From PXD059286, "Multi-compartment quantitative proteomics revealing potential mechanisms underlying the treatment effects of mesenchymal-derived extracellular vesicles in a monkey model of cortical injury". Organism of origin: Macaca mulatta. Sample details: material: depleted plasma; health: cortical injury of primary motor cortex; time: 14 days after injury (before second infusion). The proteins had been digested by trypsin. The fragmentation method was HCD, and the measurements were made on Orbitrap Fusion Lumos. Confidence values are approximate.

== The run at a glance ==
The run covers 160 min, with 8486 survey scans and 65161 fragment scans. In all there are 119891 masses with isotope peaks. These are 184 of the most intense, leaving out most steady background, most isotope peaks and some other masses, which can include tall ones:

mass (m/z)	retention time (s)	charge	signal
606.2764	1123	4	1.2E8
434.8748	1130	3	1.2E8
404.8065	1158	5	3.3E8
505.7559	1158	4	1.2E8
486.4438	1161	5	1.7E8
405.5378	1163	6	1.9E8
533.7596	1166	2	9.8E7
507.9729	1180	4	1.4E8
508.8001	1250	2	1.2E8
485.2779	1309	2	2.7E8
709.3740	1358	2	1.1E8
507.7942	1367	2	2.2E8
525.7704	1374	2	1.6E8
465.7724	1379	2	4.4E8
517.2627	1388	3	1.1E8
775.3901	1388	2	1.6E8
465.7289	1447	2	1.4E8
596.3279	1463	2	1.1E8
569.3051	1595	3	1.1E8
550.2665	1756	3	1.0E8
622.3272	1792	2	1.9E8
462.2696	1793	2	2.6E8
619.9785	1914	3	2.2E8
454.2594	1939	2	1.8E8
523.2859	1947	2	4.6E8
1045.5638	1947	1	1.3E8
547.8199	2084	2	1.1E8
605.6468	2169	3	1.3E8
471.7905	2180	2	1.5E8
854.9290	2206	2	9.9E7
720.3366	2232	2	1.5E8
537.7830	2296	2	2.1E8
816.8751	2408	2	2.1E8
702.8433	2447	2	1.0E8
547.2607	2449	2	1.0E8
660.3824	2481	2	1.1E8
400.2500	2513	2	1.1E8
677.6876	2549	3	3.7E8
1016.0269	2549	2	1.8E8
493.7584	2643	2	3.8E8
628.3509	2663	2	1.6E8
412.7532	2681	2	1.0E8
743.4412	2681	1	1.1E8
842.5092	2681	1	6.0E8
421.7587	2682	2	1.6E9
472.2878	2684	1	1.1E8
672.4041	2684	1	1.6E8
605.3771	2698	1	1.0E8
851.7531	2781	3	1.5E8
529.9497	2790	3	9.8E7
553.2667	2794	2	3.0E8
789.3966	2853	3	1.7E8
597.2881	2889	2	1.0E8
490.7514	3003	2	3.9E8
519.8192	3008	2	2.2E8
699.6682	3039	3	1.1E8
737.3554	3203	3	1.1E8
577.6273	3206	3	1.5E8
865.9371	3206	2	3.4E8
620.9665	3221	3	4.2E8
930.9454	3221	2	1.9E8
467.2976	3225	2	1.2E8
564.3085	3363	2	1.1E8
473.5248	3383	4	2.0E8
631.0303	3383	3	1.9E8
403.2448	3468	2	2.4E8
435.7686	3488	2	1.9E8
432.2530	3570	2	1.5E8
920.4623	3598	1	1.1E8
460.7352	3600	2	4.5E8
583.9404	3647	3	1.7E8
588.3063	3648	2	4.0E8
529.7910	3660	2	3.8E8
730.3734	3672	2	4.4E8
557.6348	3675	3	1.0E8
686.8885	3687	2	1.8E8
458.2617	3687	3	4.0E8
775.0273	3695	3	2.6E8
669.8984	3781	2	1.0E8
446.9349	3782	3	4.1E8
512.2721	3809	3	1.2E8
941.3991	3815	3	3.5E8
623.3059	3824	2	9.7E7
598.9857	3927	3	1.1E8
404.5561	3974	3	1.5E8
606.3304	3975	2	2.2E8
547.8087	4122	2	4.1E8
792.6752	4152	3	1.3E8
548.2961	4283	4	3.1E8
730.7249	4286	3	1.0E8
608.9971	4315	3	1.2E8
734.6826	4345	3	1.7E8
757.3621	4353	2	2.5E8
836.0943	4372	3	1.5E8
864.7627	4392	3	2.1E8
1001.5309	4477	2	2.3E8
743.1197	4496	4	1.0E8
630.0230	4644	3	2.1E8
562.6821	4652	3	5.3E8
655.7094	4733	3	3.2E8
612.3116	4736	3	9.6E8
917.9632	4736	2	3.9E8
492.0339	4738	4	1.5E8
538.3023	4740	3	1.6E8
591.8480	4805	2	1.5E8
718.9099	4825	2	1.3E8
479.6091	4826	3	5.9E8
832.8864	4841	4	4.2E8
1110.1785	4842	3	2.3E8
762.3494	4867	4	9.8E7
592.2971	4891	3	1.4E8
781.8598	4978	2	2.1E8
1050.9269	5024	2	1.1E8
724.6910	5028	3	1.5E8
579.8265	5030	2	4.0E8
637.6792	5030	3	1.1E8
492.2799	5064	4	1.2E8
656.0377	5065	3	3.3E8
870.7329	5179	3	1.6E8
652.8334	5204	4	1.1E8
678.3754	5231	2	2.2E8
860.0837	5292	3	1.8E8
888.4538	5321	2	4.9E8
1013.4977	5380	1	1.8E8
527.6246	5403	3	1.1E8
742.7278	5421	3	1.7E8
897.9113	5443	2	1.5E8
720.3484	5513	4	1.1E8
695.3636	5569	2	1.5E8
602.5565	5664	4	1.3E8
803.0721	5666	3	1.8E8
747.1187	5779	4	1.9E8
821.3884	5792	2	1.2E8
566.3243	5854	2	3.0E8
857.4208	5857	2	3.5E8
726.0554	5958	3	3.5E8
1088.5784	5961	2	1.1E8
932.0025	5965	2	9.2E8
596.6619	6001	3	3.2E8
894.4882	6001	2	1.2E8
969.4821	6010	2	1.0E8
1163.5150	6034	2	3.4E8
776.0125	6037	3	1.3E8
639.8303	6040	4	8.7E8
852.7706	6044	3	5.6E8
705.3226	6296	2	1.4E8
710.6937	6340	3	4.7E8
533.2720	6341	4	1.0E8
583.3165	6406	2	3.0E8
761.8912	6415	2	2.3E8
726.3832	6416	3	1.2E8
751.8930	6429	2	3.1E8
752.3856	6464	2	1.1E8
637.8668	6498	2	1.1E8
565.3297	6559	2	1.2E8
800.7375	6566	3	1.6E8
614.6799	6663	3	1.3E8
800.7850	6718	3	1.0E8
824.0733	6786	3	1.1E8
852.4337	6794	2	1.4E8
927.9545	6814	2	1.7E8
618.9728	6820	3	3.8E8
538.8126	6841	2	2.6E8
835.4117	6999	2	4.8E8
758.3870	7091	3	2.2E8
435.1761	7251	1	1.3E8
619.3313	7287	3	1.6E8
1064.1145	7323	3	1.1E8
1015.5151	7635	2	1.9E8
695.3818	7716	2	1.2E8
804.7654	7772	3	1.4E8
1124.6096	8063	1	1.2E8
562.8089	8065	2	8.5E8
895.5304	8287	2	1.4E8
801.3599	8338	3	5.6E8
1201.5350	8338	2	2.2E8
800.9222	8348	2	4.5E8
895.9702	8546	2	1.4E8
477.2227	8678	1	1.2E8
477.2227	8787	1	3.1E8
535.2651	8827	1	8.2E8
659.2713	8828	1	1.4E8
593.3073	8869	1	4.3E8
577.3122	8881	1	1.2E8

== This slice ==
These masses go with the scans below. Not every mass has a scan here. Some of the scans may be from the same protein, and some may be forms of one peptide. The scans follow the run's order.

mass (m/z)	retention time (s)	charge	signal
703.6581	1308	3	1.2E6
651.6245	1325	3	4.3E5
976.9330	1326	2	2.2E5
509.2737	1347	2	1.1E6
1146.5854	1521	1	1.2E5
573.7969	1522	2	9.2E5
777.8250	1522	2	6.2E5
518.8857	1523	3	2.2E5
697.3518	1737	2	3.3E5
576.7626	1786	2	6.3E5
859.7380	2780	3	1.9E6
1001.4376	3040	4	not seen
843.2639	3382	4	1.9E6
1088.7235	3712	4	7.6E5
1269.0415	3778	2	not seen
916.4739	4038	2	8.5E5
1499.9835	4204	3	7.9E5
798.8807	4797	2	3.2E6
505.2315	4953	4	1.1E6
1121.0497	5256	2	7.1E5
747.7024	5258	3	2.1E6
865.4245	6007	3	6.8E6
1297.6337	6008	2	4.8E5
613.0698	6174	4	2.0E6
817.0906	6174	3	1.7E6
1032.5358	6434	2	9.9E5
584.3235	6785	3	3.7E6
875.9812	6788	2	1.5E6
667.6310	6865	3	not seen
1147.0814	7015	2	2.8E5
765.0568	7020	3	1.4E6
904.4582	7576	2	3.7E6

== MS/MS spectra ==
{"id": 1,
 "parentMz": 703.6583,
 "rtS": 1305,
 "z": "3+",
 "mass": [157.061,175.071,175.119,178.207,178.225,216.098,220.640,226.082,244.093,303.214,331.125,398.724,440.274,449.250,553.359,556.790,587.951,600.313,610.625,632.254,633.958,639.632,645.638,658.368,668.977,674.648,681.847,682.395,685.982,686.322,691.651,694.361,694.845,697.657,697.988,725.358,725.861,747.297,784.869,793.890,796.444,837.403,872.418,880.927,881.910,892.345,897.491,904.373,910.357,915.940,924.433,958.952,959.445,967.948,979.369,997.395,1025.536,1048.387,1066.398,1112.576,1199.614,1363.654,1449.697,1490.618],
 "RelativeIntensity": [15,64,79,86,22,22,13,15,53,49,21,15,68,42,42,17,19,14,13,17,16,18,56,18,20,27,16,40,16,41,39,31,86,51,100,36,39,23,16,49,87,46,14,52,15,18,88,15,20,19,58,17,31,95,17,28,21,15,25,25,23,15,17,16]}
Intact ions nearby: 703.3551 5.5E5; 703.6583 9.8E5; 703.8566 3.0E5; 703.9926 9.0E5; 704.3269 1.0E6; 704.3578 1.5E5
Assignment: SSSSSSHSYSSQTNEIHKR
ID confidence: 0.99
Could also be: none close
From: Complement component C7 (C7, A0A1D5Q0A8)
Fragment assignments:
175.119 → y1
303.214 → y2
440.274 → y3
220.640 → y3²⁺
553.359 → y4
682.395 → y5
796.444 → y6
398.724 → y6²⁺
897.491 → y7
449.250 → y7²⁺
1025.536 → y8
1112.576 → y9
556.790 → y9²⁺
1199.614 → y10
600.313 → y10²⁺
681.847 → y11²⁺
1449.697 → y12
725.358 → y12²⁺
793.890 → y13²⁺
837.403 → y14²⁺
880.927 → y15²⁺
924.433 → y16²⁺
967.948 → y17²⁺
645.638 → y17³⁺
674.648 → y18³⁺
175.071 → b2
747.297 → b8
910.357 → b9
997.395 → b10
784.869 → y13-H2O²⁺
872.418 → y15-NH3²⁺
915.940 → y16-NH3²⁺
958.952 → y17-H2O²⁺
959.445 → y17-NH3²⁺
157.061 → b2-H2O
244.093 → b3-H2O
331.125 → b4-H2O
892.345 → b9-H2O
979.369 → b10-H2O
1066.398 → b11-H2O
697.657 → p-H2O³⁺
697.988 → p-NH3³⁺
216.098 → int. SQ
725.861 → y12²⁺ 13C

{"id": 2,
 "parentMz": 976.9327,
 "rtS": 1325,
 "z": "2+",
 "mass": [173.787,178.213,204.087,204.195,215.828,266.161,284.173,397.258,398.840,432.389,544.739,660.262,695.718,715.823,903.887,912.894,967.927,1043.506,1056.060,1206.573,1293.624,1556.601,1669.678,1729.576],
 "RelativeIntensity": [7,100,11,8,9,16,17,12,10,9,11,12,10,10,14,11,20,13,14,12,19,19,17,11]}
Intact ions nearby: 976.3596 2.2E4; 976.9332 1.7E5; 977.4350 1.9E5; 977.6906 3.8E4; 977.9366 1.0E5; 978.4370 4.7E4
Against scan 1, this peptide measures about 156.10 Da lighter. Shifted by that mass, divided by the ion's charge: scan 1's y3 to 284.173 (y2 here), y4 to 397.258 (y3 here), y10 to 1043.506 (y9 here), y13²⁺ to 715.823 (y12²⁺ here).
Assignment: SSSSSSHSYSSQTNEIHK
ID confidence: 0.90
Could also be: none close
From: Complement component C7 (C7, A0A1D5Q0A8)
Fragment assignments:
284.173 → y2
397.258 → y3
1043.506 → y9
1206.573 → y10
1293.624 → y11
715.823 → y12²⁺
660.262 → b7
1556.601 → b15
1669.678 → b16
903.887 → b17²⁺
266.161 → y2-H2O
967.927 → p-H2O²⁺

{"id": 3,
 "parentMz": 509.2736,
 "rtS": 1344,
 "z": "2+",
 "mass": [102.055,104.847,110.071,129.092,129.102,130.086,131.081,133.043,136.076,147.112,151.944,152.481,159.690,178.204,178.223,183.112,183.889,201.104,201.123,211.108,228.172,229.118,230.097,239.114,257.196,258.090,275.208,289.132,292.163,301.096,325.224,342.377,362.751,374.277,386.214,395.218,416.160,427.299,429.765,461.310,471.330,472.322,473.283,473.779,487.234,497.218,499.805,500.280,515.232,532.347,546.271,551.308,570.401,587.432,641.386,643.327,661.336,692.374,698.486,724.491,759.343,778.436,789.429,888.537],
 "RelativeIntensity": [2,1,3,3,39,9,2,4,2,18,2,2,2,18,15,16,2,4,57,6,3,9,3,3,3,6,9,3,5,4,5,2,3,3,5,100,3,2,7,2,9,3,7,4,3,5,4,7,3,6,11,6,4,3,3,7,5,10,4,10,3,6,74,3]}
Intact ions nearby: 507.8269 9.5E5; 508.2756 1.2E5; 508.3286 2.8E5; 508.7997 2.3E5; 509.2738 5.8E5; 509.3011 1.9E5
Assignment: EVPC[+57.0215]ASVKK
ID confidence: 0.99
Could also be: none close
From: Complement component C7 (C7, A0A1D5Q0A8)
Fragment assignments:
147.112 → y1
275.208 → y2
374.277 → y3
461.310 → y4
532.347 → y5
692.374 → y6
789.429 → y7
395.218 → y7²⁺
229.118 → b2
129.102 → y1-H2O
130.086 → y1-NH3
257.196 → y2-H2O
386.214 → y7-H2O²⁺
211.108 → b2-H2O
102.055 → a1
201.123 → a2
228.172 → int. VK
230.097 → int. PC[+57.0215]-CO
258.090 → int. PC[+57.0215]
416.160 → int. PC[+57.0215]AS
515.232 → int. PC[+57.0215]ASV
133.043 → C(cam) immonium
Further peaks fit a co-eluting peptide: ASC[+57.0215]KVPVKK, charge 2, m/z 508.80; its peaks: y4 471.330, b5 546.271, y5 570.401, b6 643.327

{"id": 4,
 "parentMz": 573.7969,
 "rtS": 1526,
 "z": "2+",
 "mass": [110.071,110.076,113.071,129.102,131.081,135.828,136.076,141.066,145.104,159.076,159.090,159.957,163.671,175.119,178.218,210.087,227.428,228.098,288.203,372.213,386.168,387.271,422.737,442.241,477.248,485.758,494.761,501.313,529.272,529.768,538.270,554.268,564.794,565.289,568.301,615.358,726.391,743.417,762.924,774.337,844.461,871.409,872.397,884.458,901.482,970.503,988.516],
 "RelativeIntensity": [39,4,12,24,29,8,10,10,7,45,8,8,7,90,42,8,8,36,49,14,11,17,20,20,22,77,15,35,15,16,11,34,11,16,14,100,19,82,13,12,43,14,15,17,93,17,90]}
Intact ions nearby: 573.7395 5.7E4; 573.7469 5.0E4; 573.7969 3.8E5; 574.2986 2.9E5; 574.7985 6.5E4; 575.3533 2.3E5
Assignment: ASSGTQNNVLR
ID confidence: 0.99
Could also be: none close
From: Complement component C7 (C7, A0A1D5Q0A8)
Fragment assignments:
175.119 → y1
288.203 → y2
387.271 → y3
501.313 → y4
615.358 → y5
743.417 → y6
372.213 → y6²⁺
844.461 → y7
422.737 → y7²⁺
901.482 → y8
988.516 → y9
494.761 → y9²⁺
538.270 → y10²⁺
159.076 → b2
726.391 → y6-NH3
884.458 → y8-NH3
442.241 → y8-H2O²⁺
970.503 → y9-H2O
485.758 → y9-H2O²⁺
529.272 → y10-H2O²⁺
529.768 → y10-NH3²⁺
141.066 → b2-H2O
228.098 → b3-H2O
386.168 → b5-H2O
131.081 → a2
564.794 → p-H2O²⁺
565.289 → p-NH3²⁺

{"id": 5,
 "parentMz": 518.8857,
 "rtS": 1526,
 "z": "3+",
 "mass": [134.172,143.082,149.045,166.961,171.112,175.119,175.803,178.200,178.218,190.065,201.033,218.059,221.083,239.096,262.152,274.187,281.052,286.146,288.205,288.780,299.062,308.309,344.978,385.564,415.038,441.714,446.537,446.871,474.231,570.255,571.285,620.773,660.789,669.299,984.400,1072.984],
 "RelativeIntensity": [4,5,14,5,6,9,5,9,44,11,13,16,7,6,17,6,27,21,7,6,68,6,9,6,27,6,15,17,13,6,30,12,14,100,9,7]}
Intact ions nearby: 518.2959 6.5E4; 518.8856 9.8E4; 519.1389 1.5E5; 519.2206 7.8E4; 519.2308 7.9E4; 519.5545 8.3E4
Assignment: GC[+57.0215]PTEEGC[+57.0215]GERFR
ID confidence: 0.90
Could also be: none close
From: Complement component C7 (C7, A0A1D5Q0A8)
Fragment assignments:
175.119 → y1
620.773 → y10²⁺
669.299 → y11²⁺
446.537 → y11³⁺
218.059 → b2
660.789 → y11-NH3²⁺
190.065 → a2
446.871 → y11³⁺ 13C

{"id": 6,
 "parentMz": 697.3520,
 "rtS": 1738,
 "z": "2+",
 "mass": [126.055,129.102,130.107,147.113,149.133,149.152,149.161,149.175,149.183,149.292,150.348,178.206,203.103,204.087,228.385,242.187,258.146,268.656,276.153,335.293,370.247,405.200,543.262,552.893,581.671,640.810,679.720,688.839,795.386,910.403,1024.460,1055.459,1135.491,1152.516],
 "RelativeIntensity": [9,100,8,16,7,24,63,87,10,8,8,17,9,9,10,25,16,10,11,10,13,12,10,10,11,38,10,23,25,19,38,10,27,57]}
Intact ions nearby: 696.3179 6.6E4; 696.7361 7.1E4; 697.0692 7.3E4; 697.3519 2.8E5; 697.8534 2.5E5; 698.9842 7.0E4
Assignment: LKQNDFGSVEEK
ID confidence: 0.99
Could also be: none close
From: Complement component C7 (C7, A0A1D5Q0A8)
Fragment assignments:
147.113 → y1
276.153 → y2
405.200 → y3
795.386 → y7
910.403 → y8
1024.460 → y9
1152.516 → y10
640.810 → y11²⁺
242.187 → b2
370.247 → b3
129.102 → y1-H2O
258.146 → y2-H2O
1135.491 → y10-NH3
688.839 → p-NH3²⁺
130.107 → y1-H2O 13C

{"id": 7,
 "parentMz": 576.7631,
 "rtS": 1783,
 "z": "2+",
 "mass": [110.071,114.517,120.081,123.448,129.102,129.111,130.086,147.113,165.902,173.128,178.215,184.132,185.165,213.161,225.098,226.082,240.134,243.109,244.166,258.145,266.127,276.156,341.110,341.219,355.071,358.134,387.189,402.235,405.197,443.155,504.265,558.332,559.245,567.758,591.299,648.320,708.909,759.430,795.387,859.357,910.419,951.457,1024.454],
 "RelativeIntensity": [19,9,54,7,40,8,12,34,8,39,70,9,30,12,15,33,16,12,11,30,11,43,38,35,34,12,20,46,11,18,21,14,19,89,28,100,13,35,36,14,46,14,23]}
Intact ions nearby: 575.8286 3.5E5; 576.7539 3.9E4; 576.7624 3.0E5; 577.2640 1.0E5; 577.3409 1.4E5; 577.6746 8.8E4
Relative to scan 6, the neutral mass is about 241.18 Da lighter. Shared peaks include that scan's y1, y2, y3, y7, y8 and y9.
Assignment: QNDFGSVEEK
ID confidence: 0.99
Could also be: none close
From: Complement component C7 (C7, A0A1D5Q0A8)
Fragment assignments:
147.113 → y1
276.156 → y2
405.197 → y3
504.265 → y4
591.299 → y5
648.320 → y6
795.387 → y7
910.419 → y8
1024.454 → y9
243.109 → b2
358.134 → b3
129.102 → y1-H2O
130.086 → y1-NH3
258.145 → y2-H2O
387.189 → y3-H2O
225.098 → b2-H2O
226.082 → b2-NH3
341.110 → b3-NH3
859.357 → b8-H2O
567.758 → p-H2O²⁺
120.081 → F immonium

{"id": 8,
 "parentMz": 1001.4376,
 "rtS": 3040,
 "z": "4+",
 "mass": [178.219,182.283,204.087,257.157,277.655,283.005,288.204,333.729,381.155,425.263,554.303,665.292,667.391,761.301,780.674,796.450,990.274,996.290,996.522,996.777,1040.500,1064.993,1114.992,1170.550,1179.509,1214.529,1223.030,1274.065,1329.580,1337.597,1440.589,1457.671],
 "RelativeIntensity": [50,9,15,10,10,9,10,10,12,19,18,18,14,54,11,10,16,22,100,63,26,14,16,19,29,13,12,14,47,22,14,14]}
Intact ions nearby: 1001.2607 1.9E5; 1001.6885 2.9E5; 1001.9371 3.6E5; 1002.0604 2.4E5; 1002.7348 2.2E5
Assignment: SREC[+57.0215]NNPPPSGGGRTC[+57.0215]IGETTESTQC[+57.0215]EDEELEHLR
ID confidence: 0.90
Could also be: none close
From: Complement component C7 (C7, A0A1D5Q0A8)
Fragment assignments:
288.204 → y2
425.263 → y3
554.303 → y4
277.655 → y4²⁺
667.391 → y5
1040.500 → y8
1329.580 → y10
665.292 → y10²⁺
761.301 → b6
381.155 → b6²⁺
1114.992 → b21²⁺
1179.509 → b22²⁺
1223.030 → b23²⁺
1337.597 → b25²⁺
1440.589 → y11-NH3
1214.529 → b23-NH3²⁺

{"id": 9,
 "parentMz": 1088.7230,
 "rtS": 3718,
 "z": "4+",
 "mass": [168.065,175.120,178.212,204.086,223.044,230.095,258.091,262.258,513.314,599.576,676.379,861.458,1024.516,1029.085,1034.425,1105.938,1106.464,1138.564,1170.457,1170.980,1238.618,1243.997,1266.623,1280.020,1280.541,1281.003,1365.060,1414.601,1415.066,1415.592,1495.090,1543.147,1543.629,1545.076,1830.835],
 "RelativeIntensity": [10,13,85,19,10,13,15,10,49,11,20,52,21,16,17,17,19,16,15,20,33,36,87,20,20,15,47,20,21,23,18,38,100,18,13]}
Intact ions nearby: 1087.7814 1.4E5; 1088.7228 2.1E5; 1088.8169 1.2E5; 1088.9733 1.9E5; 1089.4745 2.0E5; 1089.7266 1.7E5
Assignment: RSVAVYGQYGGQPC[+57.0215]VGNAFETQSC[+57.0215]EPTRGC[+57.0215]PTEEGC[+57.0215]GER selected as M+1
ID confidence: 0.90
Could also be: none close
From: Complement component C7 (C7, A0A1D5Q0A8)
Fragment assignments:
175.120 → y1
1034.425 → y9
1105.938 → y19²⁺
1170.457 → y20²⁺
1243.997 → y21²⁺
1365.060 → y24²⁺
1414.601 → y25²⁺
1543.147 → y27²⁺
1029.085 → y27³⁺
513.314 → b5
676.379 → b6
861.458 → b8
1024.516 → b9
1138.564 → b11
1266.623 → b12
230.095 → int. PC[+57.0215]-CO
258.091 → int. PC[+57.0215]

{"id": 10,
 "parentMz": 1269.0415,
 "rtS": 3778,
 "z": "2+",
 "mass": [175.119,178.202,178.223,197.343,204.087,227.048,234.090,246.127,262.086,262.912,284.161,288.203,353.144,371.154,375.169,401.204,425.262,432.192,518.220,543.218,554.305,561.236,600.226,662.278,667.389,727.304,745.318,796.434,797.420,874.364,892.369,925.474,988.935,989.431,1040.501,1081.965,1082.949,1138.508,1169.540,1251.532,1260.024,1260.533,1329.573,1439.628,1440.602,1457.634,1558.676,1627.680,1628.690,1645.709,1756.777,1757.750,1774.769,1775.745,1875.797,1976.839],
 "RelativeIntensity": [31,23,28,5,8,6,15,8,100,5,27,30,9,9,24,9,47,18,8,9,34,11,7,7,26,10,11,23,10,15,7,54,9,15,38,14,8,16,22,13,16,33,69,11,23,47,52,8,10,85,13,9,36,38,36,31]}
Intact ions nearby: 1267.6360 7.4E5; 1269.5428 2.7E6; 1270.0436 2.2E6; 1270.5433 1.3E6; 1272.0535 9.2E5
Against scan 8, the neutral mass is about 1465.65 Da lighter. The peaks in common include that scan's y2, y3, y4, y5, y8 and y10.
Assignment: TC[+57.0215]IGETTESTQC[+57.0215]EDEELEHLR
ID confidence: 0.99
Could also be: none close
From: Complement component C7 (C7, A0A1D5Q0A8)
Fragment assignments:
175.119 → y1
288.203 → y2
425.262 → y3
554.305 → y4
667.389 → y5
796.434 → y6
925.474 → y7
1040.501 → y8
1169.540 → y9
1329.573 → y10
1457.634 → y11
1558.676 → y12
1645.709 → y13
1774.769 → y14
1875.797 → y15
1976.839 → y16
988.935 → y16²⁺
1081.965 → y18²⁺
1138.508 → y19²⁺
262.086 → b2
375.169 → b3
432.192 → b4
561.236 → b5
662.278 → b6
892.369 → b8
1439.628 → y11-H2O
1440.602 → y11-NH3
1627.680 → y13-H2O
1628.690 → y13-NH3
1757.750 → y14-NH3
543.218 → b5-H2O
745.318 → b7-H2O
874.364 → b8-H2O
234.090 → a2
1260.024 → p-H2O²⁺
1260.533 → p-NH3²⁺
401.204 → int. IGET
989.431 → y16²⁺ 13C

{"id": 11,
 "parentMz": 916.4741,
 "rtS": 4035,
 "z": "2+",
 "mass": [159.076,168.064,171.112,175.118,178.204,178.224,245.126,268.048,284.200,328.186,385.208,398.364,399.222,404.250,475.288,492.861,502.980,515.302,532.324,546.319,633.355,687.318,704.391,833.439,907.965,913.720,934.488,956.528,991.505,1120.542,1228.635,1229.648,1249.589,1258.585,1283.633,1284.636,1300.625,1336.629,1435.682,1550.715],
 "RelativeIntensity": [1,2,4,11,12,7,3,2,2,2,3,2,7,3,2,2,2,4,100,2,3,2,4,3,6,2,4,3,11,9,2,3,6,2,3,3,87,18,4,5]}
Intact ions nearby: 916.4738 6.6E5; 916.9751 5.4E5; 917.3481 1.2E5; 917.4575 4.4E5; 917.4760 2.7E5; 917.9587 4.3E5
Assignment: ASSGTQNNVLRGDPFIR
ID confidence: 0.60
Could also be: none close
From: Complement component C7 (C7, A0A1D5Q0A8), if the peptide is right
Fragment assignments:
175.118 → y1
532.324 → y4
159.076 → b2
1300.625 → b13
515.302 → y4-NH3
956.528 → y8-NH3
907.965 → p-NH3²⁺
Further peaks fit a co-eluting peptide: AVLDVSEEGTEASAATGVK, charge 2, m/z 917.46; its peaks: b2 171.112, b4 399.222, y4 404.250, y5 475.288, y7 633.355, y8 704.391, y9 833.439, y10 934.488, y11 991.505, y12 1120.542, y13 1249.589, y14 1336.629, y15 1435.682, y16 1550.715

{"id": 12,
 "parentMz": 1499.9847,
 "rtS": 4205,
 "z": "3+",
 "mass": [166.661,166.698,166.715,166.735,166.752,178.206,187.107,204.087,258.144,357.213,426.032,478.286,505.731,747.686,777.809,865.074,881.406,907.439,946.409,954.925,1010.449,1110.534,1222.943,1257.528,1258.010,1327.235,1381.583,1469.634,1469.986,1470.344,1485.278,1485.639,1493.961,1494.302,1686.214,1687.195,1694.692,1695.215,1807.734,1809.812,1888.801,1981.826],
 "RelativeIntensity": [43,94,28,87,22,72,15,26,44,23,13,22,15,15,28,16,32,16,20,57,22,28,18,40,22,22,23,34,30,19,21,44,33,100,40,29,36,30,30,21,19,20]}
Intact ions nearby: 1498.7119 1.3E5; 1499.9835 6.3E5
Assignment: SVAVYGQYGGQPC[+57.0215]VGNAFETQSC[+57.0215]EPTRGC[+57.0215]PTEEGC[+57.0215]GERFR
ID confidence: 0.60
Could also be: none close
From: Complement component C7 (C7, A0A1D5Q0A8), if the peptide is right
Fragment assignments:
478.286 → y3
881.406 → y7
1010.449 → y8
505.731 → y8²⁺
954.925 → y16²⁺
1257.528 → y21²⁺
1694.692 → y29²⁺
187.107 → b2
258.144 → b3
357.213 → b4
1110.534 → b11
946.409 → y16-NH3²⁺
1686.214 → y29-NH3²⁺
1888.801 → y33-NH3²⁺
907.439 → b9-H2O
1493.961 → p-H2O³⁺
1494.302 → p-NH3³⁺

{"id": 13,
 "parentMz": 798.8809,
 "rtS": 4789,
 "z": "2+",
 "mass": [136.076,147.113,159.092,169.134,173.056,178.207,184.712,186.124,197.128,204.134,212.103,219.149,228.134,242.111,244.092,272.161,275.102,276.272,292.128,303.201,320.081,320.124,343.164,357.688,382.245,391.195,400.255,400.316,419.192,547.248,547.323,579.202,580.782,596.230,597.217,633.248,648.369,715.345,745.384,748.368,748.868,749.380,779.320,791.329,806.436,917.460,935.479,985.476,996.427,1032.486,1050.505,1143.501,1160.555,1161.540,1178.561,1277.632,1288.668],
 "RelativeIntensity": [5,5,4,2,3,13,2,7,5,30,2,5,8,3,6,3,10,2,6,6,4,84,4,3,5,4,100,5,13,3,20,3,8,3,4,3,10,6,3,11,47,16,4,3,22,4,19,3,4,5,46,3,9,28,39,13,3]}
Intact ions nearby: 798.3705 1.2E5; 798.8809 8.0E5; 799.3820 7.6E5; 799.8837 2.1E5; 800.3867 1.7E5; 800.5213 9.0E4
Assignment: DGFVQDEGTTFPVGK
ID confidence: 0.99
Could also be: none close
From: Complement component C7 (C7, A0A1D5Q0A8)
Fragment assignments:
147.113 → y1
204.134 → y2
303.201 → y3
400.255 → y4
547.323 → y5
648.369 → y6
806.436 → y8
935.479 → y9
1050.505 → y10
1178.561 → y11
1277.632 → y12
173.056 → b2
320.124 → b3
419.192 → b4
547.248 → b5
791.329 → b7
186.124 → y2-H2O
382.245 → y4-H2O
917.460 → y9-H2O
1032.486 → y10-H2O
1160.555 → y11-H2O
1161.540 → y11-NH3
580.782 → y11-H2O²⁺
292.128 → a3
391.195 → a4
169.134 → int. PV-CO
197.128 → int. PV
228.134 → int. VQ
244.092 → int. QD

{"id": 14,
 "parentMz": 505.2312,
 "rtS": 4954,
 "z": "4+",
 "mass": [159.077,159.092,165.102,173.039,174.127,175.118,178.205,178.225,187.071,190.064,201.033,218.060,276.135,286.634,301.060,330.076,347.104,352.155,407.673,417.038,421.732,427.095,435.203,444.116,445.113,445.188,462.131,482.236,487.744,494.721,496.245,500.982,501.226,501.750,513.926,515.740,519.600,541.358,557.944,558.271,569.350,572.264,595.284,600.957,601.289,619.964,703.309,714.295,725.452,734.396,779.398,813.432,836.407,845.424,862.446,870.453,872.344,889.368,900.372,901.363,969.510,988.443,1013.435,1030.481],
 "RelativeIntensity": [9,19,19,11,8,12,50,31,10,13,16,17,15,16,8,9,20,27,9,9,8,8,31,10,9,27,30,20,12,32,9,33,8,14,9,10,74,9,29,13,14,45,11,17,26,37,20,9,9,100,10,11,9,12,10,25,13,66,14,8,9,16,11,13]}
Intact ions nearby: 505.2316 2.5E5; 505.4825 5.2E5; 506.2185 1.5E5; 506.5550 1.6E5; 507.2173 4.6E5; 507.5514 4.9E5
Assignment: C[+57.0215]GEDLRWLVGEMHC[+57.0215]QK
ID confidence: 0.99
Could also be: none close
From: Complement component C7 (C7, A0A1D5Q0A8)
Fragment assignments:
435.203 → y3
572.264 → y4
286.634 → y4²⁺
703.309 → y5
352.155 → y5²⁺
889.368 → y7
445.188 → y7²⁺
988.443 → y8
494.721 → y8²⁺
519.600 → y12³⁺
836.407 → y13²⁺
557.944 → y13³⁺
600.957 → y14³⁺
619.964 → y15³⁺
218.060 → b2
347.104 → b3
462.131 → b4
1030.481 → b8
515.740 → b8²⁺
407.673 → y6-H2O²⁺
872.344 → y7-NH3
444.116 → b4-H2O
714.295 → b6-NH3
900.372 → b7-NH3
190.064 → a2
500.982 → p-NH3⁴⁺
159.077 → int. GE-CO
187.071 → int. GE
159.092 → W immonium
601.289 → y14³⁺ 13C

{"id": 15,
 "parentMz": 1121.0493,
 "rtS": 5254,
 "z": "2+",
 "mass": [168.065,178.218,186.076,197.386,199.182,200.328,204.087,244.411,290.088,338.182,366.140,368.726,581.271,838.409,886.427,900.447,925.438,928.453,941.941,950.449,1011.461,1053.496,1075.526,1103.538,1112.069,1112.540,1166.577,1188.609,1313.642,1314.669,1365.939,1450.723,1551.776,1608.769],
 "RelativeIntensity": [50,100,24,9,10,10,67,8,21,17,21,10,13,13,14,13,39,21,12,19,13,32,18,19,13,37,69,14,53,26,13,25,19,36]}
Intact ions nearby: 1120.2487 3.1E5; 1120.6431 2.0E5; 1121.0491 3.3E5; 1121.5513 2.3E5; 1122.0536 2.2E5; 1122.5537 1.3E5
Assignment: LIDQYGTHFLQSGSLGGEYR
ID confidence: 0.99
Could also be: none close
From: Complement component C7 (C7, A0A1D5Q0A8)
Fragment assignments:
338.182 → y2
581.271 → y5
838.409 → y8
925.438 → y9
1053.496 → y10
1166.577 → y11
1313.642 → y12
1450.723 → y13
1551.776 → y14
1608.769 → y15
886.427 → y16²⁺
950.449 → y17²⁺
928.453 → b8
1075.526 → b9
1188.609 → b10
941.941 → y17-NH3²⁺
199.182 → a2
1112.540 → p-NH3²⁺

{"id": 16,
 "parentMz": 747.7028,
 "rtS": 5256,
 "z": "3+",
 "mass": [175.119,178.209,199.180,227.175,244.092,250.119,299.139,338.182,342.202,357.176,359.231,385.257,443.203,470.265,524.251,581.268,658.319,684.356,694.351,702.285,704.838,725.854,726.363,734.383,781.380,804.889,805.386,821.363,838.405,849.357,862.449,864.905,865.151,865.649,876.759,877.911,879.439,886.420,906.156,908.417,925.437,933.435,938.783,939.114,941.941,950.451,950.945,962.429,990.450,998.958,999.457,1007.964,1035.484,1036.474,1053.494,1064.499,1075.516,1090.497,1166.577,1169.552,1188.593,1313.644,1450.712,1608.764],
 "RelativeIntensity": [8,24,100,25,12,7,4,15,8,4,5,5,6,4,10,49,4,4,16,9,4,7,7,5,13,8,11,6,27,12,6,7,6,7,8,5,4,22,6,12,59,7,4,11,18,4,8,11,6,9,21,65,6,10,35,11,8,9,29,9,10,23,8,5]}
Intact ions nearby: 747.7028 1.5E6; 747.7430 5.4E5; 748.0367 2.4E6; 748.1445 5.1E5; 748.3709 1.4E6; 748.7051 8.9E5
The same neutral mass as scan 15, in a different charge state and at about the same time. The peaks in common include that scan's y9, y10, y11, y12, y13, y15, y16²⁺ and y17²⁺.
Assignment: LIDQYGTHFLQSGSLGGEYR
ID confidence: 0.99
Could also be: none close
From: Complement component C7 (C7, A0A1D5Q0A8)
Fragment assignments:
175.119 → y1
338.182 → y2
524.251 → y4
581.268 → y5
694.351 → y6
781.380 → y7
838.405 → y8
925.437 → y9
1053.494 → y10
1166.577 → y11
1313.644 → y12
1450.712 → y13
725.854 → y13²⁺
1608.764 → y15
804.889 → y15²⁺
886.420 → y16²⁺
950.451 → y17²⁺
1007.964 → y18²⁺
1064.499 → y19²⁺
227.175 → b2
342.202 → b3
470.265 → b4
1075.516 → b9
1188.593 → b10
908.417 → y9-NH3
1035.484 → y10-H2O
1036.474 → y10-NH3
877.911 → y16-NH3²⁺
941.941 → y17-NH3²⁺
998.958 → y18-H2O²⁺
999.457 → y18-NH3²⁺
199.180 → a2
244.092 → int. DQ
357.176 → int. IDQ
443.203 → int. GTHF
805.386 → y15²⁺ 13C
950.945 → y17²⁺ 13C

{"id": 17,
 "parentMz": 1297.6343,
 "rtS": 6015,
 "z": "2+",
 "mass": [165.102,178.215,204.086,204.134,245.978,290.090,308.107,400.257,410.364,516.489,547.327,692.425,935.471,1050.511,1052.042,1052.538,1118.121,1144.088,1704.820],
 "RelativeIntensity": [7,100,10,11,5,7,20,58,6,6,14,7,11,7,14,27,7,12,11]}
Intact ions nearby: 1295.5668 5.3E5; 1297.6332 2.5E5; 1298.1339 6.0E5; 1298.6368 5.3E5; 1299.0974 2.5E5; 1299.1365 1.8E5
Compared with scan 13, the neutral mass is about 997.51 Da heavier. Shared peaks include scan 13's y2, y4, y5 and y10.
Assignment: FC[+57.0215]PSPPALKDGFVQDEGTTFPVGK
ID confidence: 0.90
Could also be: none close
From: Complement component C7 (C7, A0A1D5Q0A8)
Fragment assignments:
204.134 → y2
400.257 → y4
547.327 → y5
1050.511 → y10
1052.042 → y20²⁺
1144.088 → y22²⁺
308.107 → b2
1052.538 → y20²⁺ 13C

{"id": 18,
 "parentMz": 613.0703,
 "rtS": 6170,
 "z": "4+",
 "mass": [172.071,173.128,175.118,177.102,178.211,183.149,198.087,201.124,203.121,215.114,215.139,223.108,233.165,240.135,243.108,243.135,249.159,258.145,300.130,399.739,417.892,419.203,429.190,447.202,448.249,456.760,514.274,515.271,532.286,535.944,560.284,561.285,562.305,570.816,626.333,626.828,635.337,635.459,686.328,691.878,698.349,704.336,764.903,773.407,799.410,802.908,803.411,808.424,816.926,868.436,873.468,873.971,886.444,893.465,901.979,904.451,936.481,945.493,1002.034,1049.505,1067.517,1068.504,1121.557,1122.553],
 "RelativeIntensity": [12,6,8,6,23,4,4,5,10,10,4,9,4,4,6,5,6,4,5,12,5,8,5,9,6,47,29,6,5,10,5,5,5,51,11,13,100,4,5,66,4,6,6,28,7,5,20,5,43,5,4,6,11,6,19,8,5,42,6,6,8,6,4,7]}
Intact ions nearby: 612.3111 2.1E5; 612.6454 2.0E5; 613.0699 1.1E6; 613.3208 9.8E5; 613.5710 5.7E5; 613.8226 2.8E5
Assignment: GGGAGFISGLSYLELDNPAGNKRR
ID confidence: 0.99
Could also be: none close
From: Complement component C7 (C7, A0A1D5Q0A8)
Fragment assignments:
175.118 → y1
399.739 → y7²⁺
456.760 → y8²⁺
514.274 → y9²⁺
570.816 → y10²⁺
635.337 → y11²⁺
691.878 → y12²⁺
773.407 → y13²⁺
816.926 → y14²⁺
873.468 → y15²⁺
901.979 → y16²⁺
945.493 → y17²⁺
1002.034 → y18²⁺
172.071 → b3
243.108 → b4
300.130 → b5
447.202 → b6
560.284 → b7
704.336 → b9
904.451 → b11
1067.517 → b12
448.249 → y8-NH3²⁺
562.305 → y10-NH3²⁺
626.333 → y11-H2O²⁺
626.828 → y11-NH3²⁺
764.903 → y13-NH3²⁺
893.465 → y16-NH3²⁺
429.190 → b6-H2O
686.328 → b9-H2O
799.410 → b10-H2O
886.444 → b11-H2O
1049.505 → b12-H2O
215.114 → a4
419.203 → a6
532.286 → a7
173.128 → int. IS-CO
201.124 → int. IS
215.139 → int. LE-CO
240.135 → int. ISG-H2O
243.135 → int. LE
258.145 → int. ISG
873.971 → y15²⁺ 13C

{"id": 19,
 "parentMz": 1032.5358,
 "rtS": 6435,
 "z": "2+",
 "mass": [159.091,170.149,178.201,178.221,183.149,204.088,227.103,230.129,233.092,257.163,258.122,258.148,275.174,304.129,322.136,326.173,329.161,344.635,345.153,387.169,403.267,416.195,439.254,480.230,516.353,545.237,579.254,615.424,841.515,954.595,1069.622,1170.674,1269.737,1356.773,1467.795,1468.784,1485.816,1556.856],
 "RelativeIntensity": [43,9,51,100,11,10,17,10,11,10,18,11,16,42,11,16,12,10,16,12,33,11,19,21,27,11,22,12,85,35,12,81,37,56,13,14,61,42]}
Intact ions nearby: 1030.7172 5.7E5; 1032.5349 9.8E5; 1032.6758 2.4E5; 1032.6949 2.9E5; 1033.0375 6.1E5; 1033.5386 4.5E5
Assignment: YSAWAESVTDLPEVIKQK
ID confidence: 0.99
Could also be: none close
From: Complement component C7 (C7, A0A1D5Q0A8)
Fragment assignments:
275.174 → y2
403.267 → y3
516.353 → y4
615.424 → y5
841.515 → y7
954.595 → y8
1069.622 → y9
1170.674 → y10
1269.737 → y11
1356.773 → y12
1485.816 → y13
1556.856 → y14
322.136 → b3
579.254 → b5
257.163 → y2-H2O
258.148 → y2-NH3
1467.795 → y13-H2O
1468.784 → y13-NH3
233.092 → b2-H2O
304.129 → b3-H2O
227.103 → int. PE
230.129 → int. AW-CO
258.122 → int. AW
326.173 → int. DLP
329.161 → int. AWA
345.153 → int. SAW
387.169 → int. WAE
416.195 → int. SAWA
439.254 → int. LPEV
159.091 → W immonium

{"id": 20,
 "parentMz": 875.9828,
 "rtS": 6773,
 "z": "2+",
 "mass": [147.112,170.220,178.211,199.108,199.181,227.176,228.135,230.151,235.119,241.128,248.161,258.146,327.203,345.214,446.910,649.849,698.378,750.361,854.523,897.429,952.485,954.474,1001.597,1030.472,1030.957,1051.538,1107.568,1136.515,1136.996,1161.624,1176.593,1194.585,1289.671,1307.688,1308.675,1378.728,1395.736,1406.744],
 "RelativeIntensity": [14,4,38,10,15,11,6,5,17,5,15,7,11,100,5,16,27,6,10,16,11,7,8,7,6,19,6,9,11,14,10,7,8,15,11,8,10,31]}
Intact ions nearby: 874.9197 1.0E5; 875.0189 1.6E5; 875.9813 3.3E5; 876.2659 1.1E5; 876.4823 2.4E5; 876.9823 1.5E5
Assignment: LLEPHC[+57.0215]FPLSLVPTK
ID confidence: 0.99
Could also be: none close
From: Complement component C7 (C7, A0A1D5Q0A8)
Fragment assignments:
147.112 → y1
248.161 → y2
345.214 → y3
854.523 → y8
1001.597 → y9
1161.624 → y10
649.849 → y11²⁺
1395.736 → y12
698.378 → y12²⁺
227.176 → b2
750.361 → b6
897.429 → b7
1107.568 → b9
1194.585 → b10
1307.688 → b11
1406.744 → b12
230.151 → y2-H2O
327.203 → y3-H2O
1378.728 → y12-NH3
1176.593 → b10-H2O
1289.671 → b11-H2O
199.181 → a2
199.108 → int. PT
235.119 → int. PH

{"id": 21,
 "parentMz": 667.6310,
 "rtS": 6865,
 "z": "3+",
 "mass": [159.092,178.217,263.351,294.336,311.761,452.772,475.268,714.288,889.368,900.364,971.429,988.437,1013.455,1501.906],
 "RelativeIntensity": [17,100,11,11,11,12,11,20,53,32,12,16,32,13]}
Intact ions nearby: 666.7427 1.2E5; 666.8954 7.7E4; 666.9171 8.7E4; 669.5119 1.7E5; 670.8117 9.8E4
Assignment: C[+39.9949]GEDLRWLVGEMHC[+57.0215]QK
ID confidence: 0.35
Could also be: none close
From: Complement component C7 (C7, A0A1D5Q0A8), if the peptide is right
Fragment assignments:
889.368 → y7
988.437 → y8
714.288 → b6
900.364 → b7
1013.455 → b8
159.092 → W immonium

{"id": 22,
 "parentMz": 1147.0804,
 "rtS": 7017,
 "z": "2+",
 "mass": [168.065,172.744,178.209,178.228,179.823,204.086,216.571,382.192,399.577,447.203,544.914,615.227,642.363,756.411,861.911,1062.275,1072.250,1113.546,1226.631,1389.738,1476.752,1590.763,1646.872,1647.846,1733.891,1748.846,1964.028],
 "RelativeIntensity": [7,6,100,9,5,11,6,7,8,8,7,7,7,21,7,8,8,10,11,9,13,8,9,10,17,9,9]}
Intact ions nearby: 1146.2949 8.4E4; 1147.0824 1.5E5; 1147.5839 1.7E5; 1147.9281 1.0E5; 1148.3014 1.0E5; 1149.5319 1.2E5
Assignment: GGGAGFISGLSYLELDNPAGNKR
ID confidence: 0.90
Could also be: none close
From: Complement component C7 (C7, A0A1D5Q0A8)
Fragment assignments:
642.363 → y6
756.411 → y7
1113.546 → y10
1226.631 → y11
1389.738 → y12
1476.752 → y13
1646.872 → y15
1733.891 → y16
447.203 → b6
1748.846 → b18

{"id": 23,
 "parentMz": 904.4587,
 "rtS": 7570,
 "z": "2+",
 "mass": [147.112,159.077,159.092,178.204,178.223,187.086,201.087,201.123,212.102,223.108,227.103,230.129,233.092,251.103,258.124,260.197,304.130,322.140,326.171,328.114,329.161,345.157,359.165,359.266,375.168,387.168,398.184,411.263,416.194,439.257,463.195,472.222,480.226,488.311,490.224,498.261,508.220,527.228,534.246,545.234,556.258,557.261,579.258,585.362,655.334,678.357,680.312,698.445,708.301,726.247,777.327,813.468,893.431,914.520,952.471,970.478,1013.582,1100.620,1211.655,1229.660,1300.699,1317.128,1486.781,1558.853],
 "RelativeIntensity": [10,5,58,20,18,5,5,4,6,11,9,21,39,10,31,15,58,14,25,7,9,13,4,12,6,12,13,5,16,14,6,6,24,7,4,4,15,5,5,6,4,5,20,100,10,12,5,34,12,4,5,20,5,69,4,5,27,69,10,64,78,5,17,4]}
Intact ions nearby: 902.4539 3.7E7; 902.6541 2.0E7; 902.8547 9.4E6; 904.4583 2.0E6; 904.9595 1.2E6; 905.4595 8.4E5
Against scan 19, this peptide measures about 256.15 Da lighter. Recurring here: scan 19's b3 and b5. Shifted by that mass: that scan's y3 to 147.112 (y1 here), y4 to 260.197 (y2 here), y5 to 359.266 (y3 here), y7 to 585.362 (y5 here), y8 to 698.445 (y6 here).
Assignment: YSAWAESVTDLPEVIK
ID confidence: 0.99
Could also be: none close
From: Complement component C7 (C7, A0A1D5Q0A8)
Fragment assignments:
147.112 → y1
260.197 → y2
359.266 → y3
488.311 → y4
585.362 → y5
698.445 → y6
813.468 → y7
914.520 → y8
1013.582 → y9
1100.620 → y10
1229.660 → y11
1300.699 → y12
1486.781 → y13
251.103 → b2
322.140 → b3
508.220 → b4
579.258 → b5
708.301 → b6
1211.655 → y11-H2O
233.092 → b2-H2O
304.130 → b3-H2O
777.327 → b7-H2O
223.108 → a2
480.226 → a4
159.077 → int. SA
201.087 → int. AE
201.123 → int. VT
227.103 → int. PE
230.129 → int. AW-CO
258.124 → int. AW
326.171 → int. DLP
329.161 → int. AWA
345.157 → int. SAW
387.168 → int. WAE
416.194 → int. SAWA
439.257 → int. LPEV
159.092 → W immonium

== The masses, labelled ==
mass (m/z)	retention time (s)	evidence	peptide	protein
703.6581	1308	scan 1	SSSSSSHSYSSQTNEIHKR	Complement component C7 (A0A1D5Q0A8)
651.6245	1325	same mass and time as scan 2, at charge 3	SSSSSSHSYSSQTNEIHK	Complement component C7 (A0A1D5Q0A8)
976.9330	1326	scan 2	SSSSSSHSYSSQTNEIHK	Complement component C7 (A0A1D5Q0A8)
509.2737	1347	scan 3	EVPC[+57.0215]ASVKK	Complement component C7 (A0A1D5Q0A8)
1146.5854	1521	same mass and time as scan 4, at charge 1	ASSGTQNNVLR	Complement component C7 (A0A1D5Q0A8)
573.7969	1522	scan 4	ASSGTQNNVLR	Complement component C7 (A0A1D5Q0A8)
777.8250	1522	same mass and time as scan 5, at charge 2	GC[+57.0215]PTEEGC[+57.0215]GERFR	Complement component C7 (A0A1D5Q0A8)
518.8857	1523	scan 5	GC[+57.0215]PTEEGC[+57.0215]GERFR	Complement component C7 (A0A1D5Q0A8)
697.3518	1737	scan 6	LKQNDFGSVEEK	Complement component C7 (A0A1D5Q0A8)
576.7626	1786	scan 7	QNDFGSVEEK	Complement component C7 (A0A1D5Q0A8)
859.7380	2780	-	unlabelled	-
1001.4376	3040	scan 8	SREC[+57.0215]NNPPPSGGGRTC[+57.0215]IGETTESTQC[+57.0215]EDEELEHLR	Complement component C7 (A0A1D5Q0A8)
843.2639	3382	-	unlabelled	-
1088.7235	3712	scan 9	RSVAVYGQYGGQPC[+57.0215]VGNAFETQSC[+57.0215]EPTRGC[+57.0215]PTEEGC[+57.0215]GER selected as M+1	Complement component C7 (A0A1D5Q0A8)
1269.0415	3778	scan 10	TC[+57.0215]IGETTESTQC[+57.0215]EDEELEHLR	Complement component C7 (A0A1D5Q0A8)
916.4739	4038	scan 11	ASSGTQNNVLRGDPFIR (uncertain)	Complement component C7 (A0A1D5Q0A8), if the peptide is right
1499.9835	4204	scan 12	SVAVYGQYGGQPC[+57.0215]VGNAFETQSC[+57.0215]EPTRGC[+57.0215]PTEEGC[+57.0215]GERFR (uncertain)	Complement component C7 (A0A1D5Q0A8), if the peptide is right
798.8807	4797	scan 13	DGFVQDEGTTFPVGK	Complement component C7 (A0A1D5Q0A8)
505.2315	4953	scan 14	C[+57.0215]GEDLRWLVGEMHC[+57.0215]QK	Complement component C7 (A0A1D5Q0A8)
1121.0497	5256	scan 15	LIDQYGTHFLQSGSLGGEYR	Complement component C7 (A0A1D5Q0A8)
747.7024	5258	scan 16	LIDQYGTHFLQSGSLGGEYR	Complement component C7 (A0A1D5Q0A8)
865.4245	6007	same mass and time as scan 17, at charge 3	FC[+57.0215]PSPPALKDGFVQDEGTTFPVGK	Complement component C7 (A0A1D5Q0A8)
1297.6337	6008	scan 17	FC[+57.0215]PSPPALKDGFVQDEGTTFPVGK	Complement component C7 (A0A1D5Q0A8)
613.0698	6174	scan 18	GGGAGFISGLSYLELDNPAGNKRR	Complement component C7 (A0A1D5Q0A8)
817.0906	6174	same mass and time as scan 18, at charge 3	GGGAGFISGLSYLELDNPAGNKRR	Complement component C7 (A0A1D5Q0A8)
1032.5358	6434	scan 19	YSAWAESVTDLPEVIKQK	Complement component C7 (A0A1D5Q0A8)
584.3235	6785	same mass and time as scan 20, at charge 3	LLEPHC[+57.0215]FPLSLVPTK	Complement component C7 (A0A1D5Q0A8)
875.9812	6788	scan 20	LLEPHC[+57.0215]FPLSLVPTK	Complement component C7 (A0A1D5Q0A8)
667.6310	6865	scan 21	C[+39.9949]GEDLRWLVGEMHC[+57.0215]QK (only a guess)	Complement component C7 (A0A1D5Q0A8), if the peptide is right
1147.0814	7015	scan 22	GGGAGFISGLSYLELDNPAGNKR	Complement component C7 (A0A1D5Q0A8)
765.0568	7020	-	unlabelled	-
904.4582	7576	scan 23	YSAWAESVTDLPEVIK	Complement component C7 (A0A1D5Q0A8)

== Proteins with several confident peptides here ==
- Scans 1, 2, 3, 4, 5, 6, 7, 8, 9, 10, 13, 14, 15, 16, 17, 18, 19, 20, 22 and 23: 19 peptides of Complement component C7 (C7, A0A1D5Q0A8). These scans cover residues 62-102, 239-257, 307-326, 336-347, 374-384, 391-432, 442-450, 532-605 and 625-640 of its 855 residues. Scans 11, 12 and 21 may belong here too.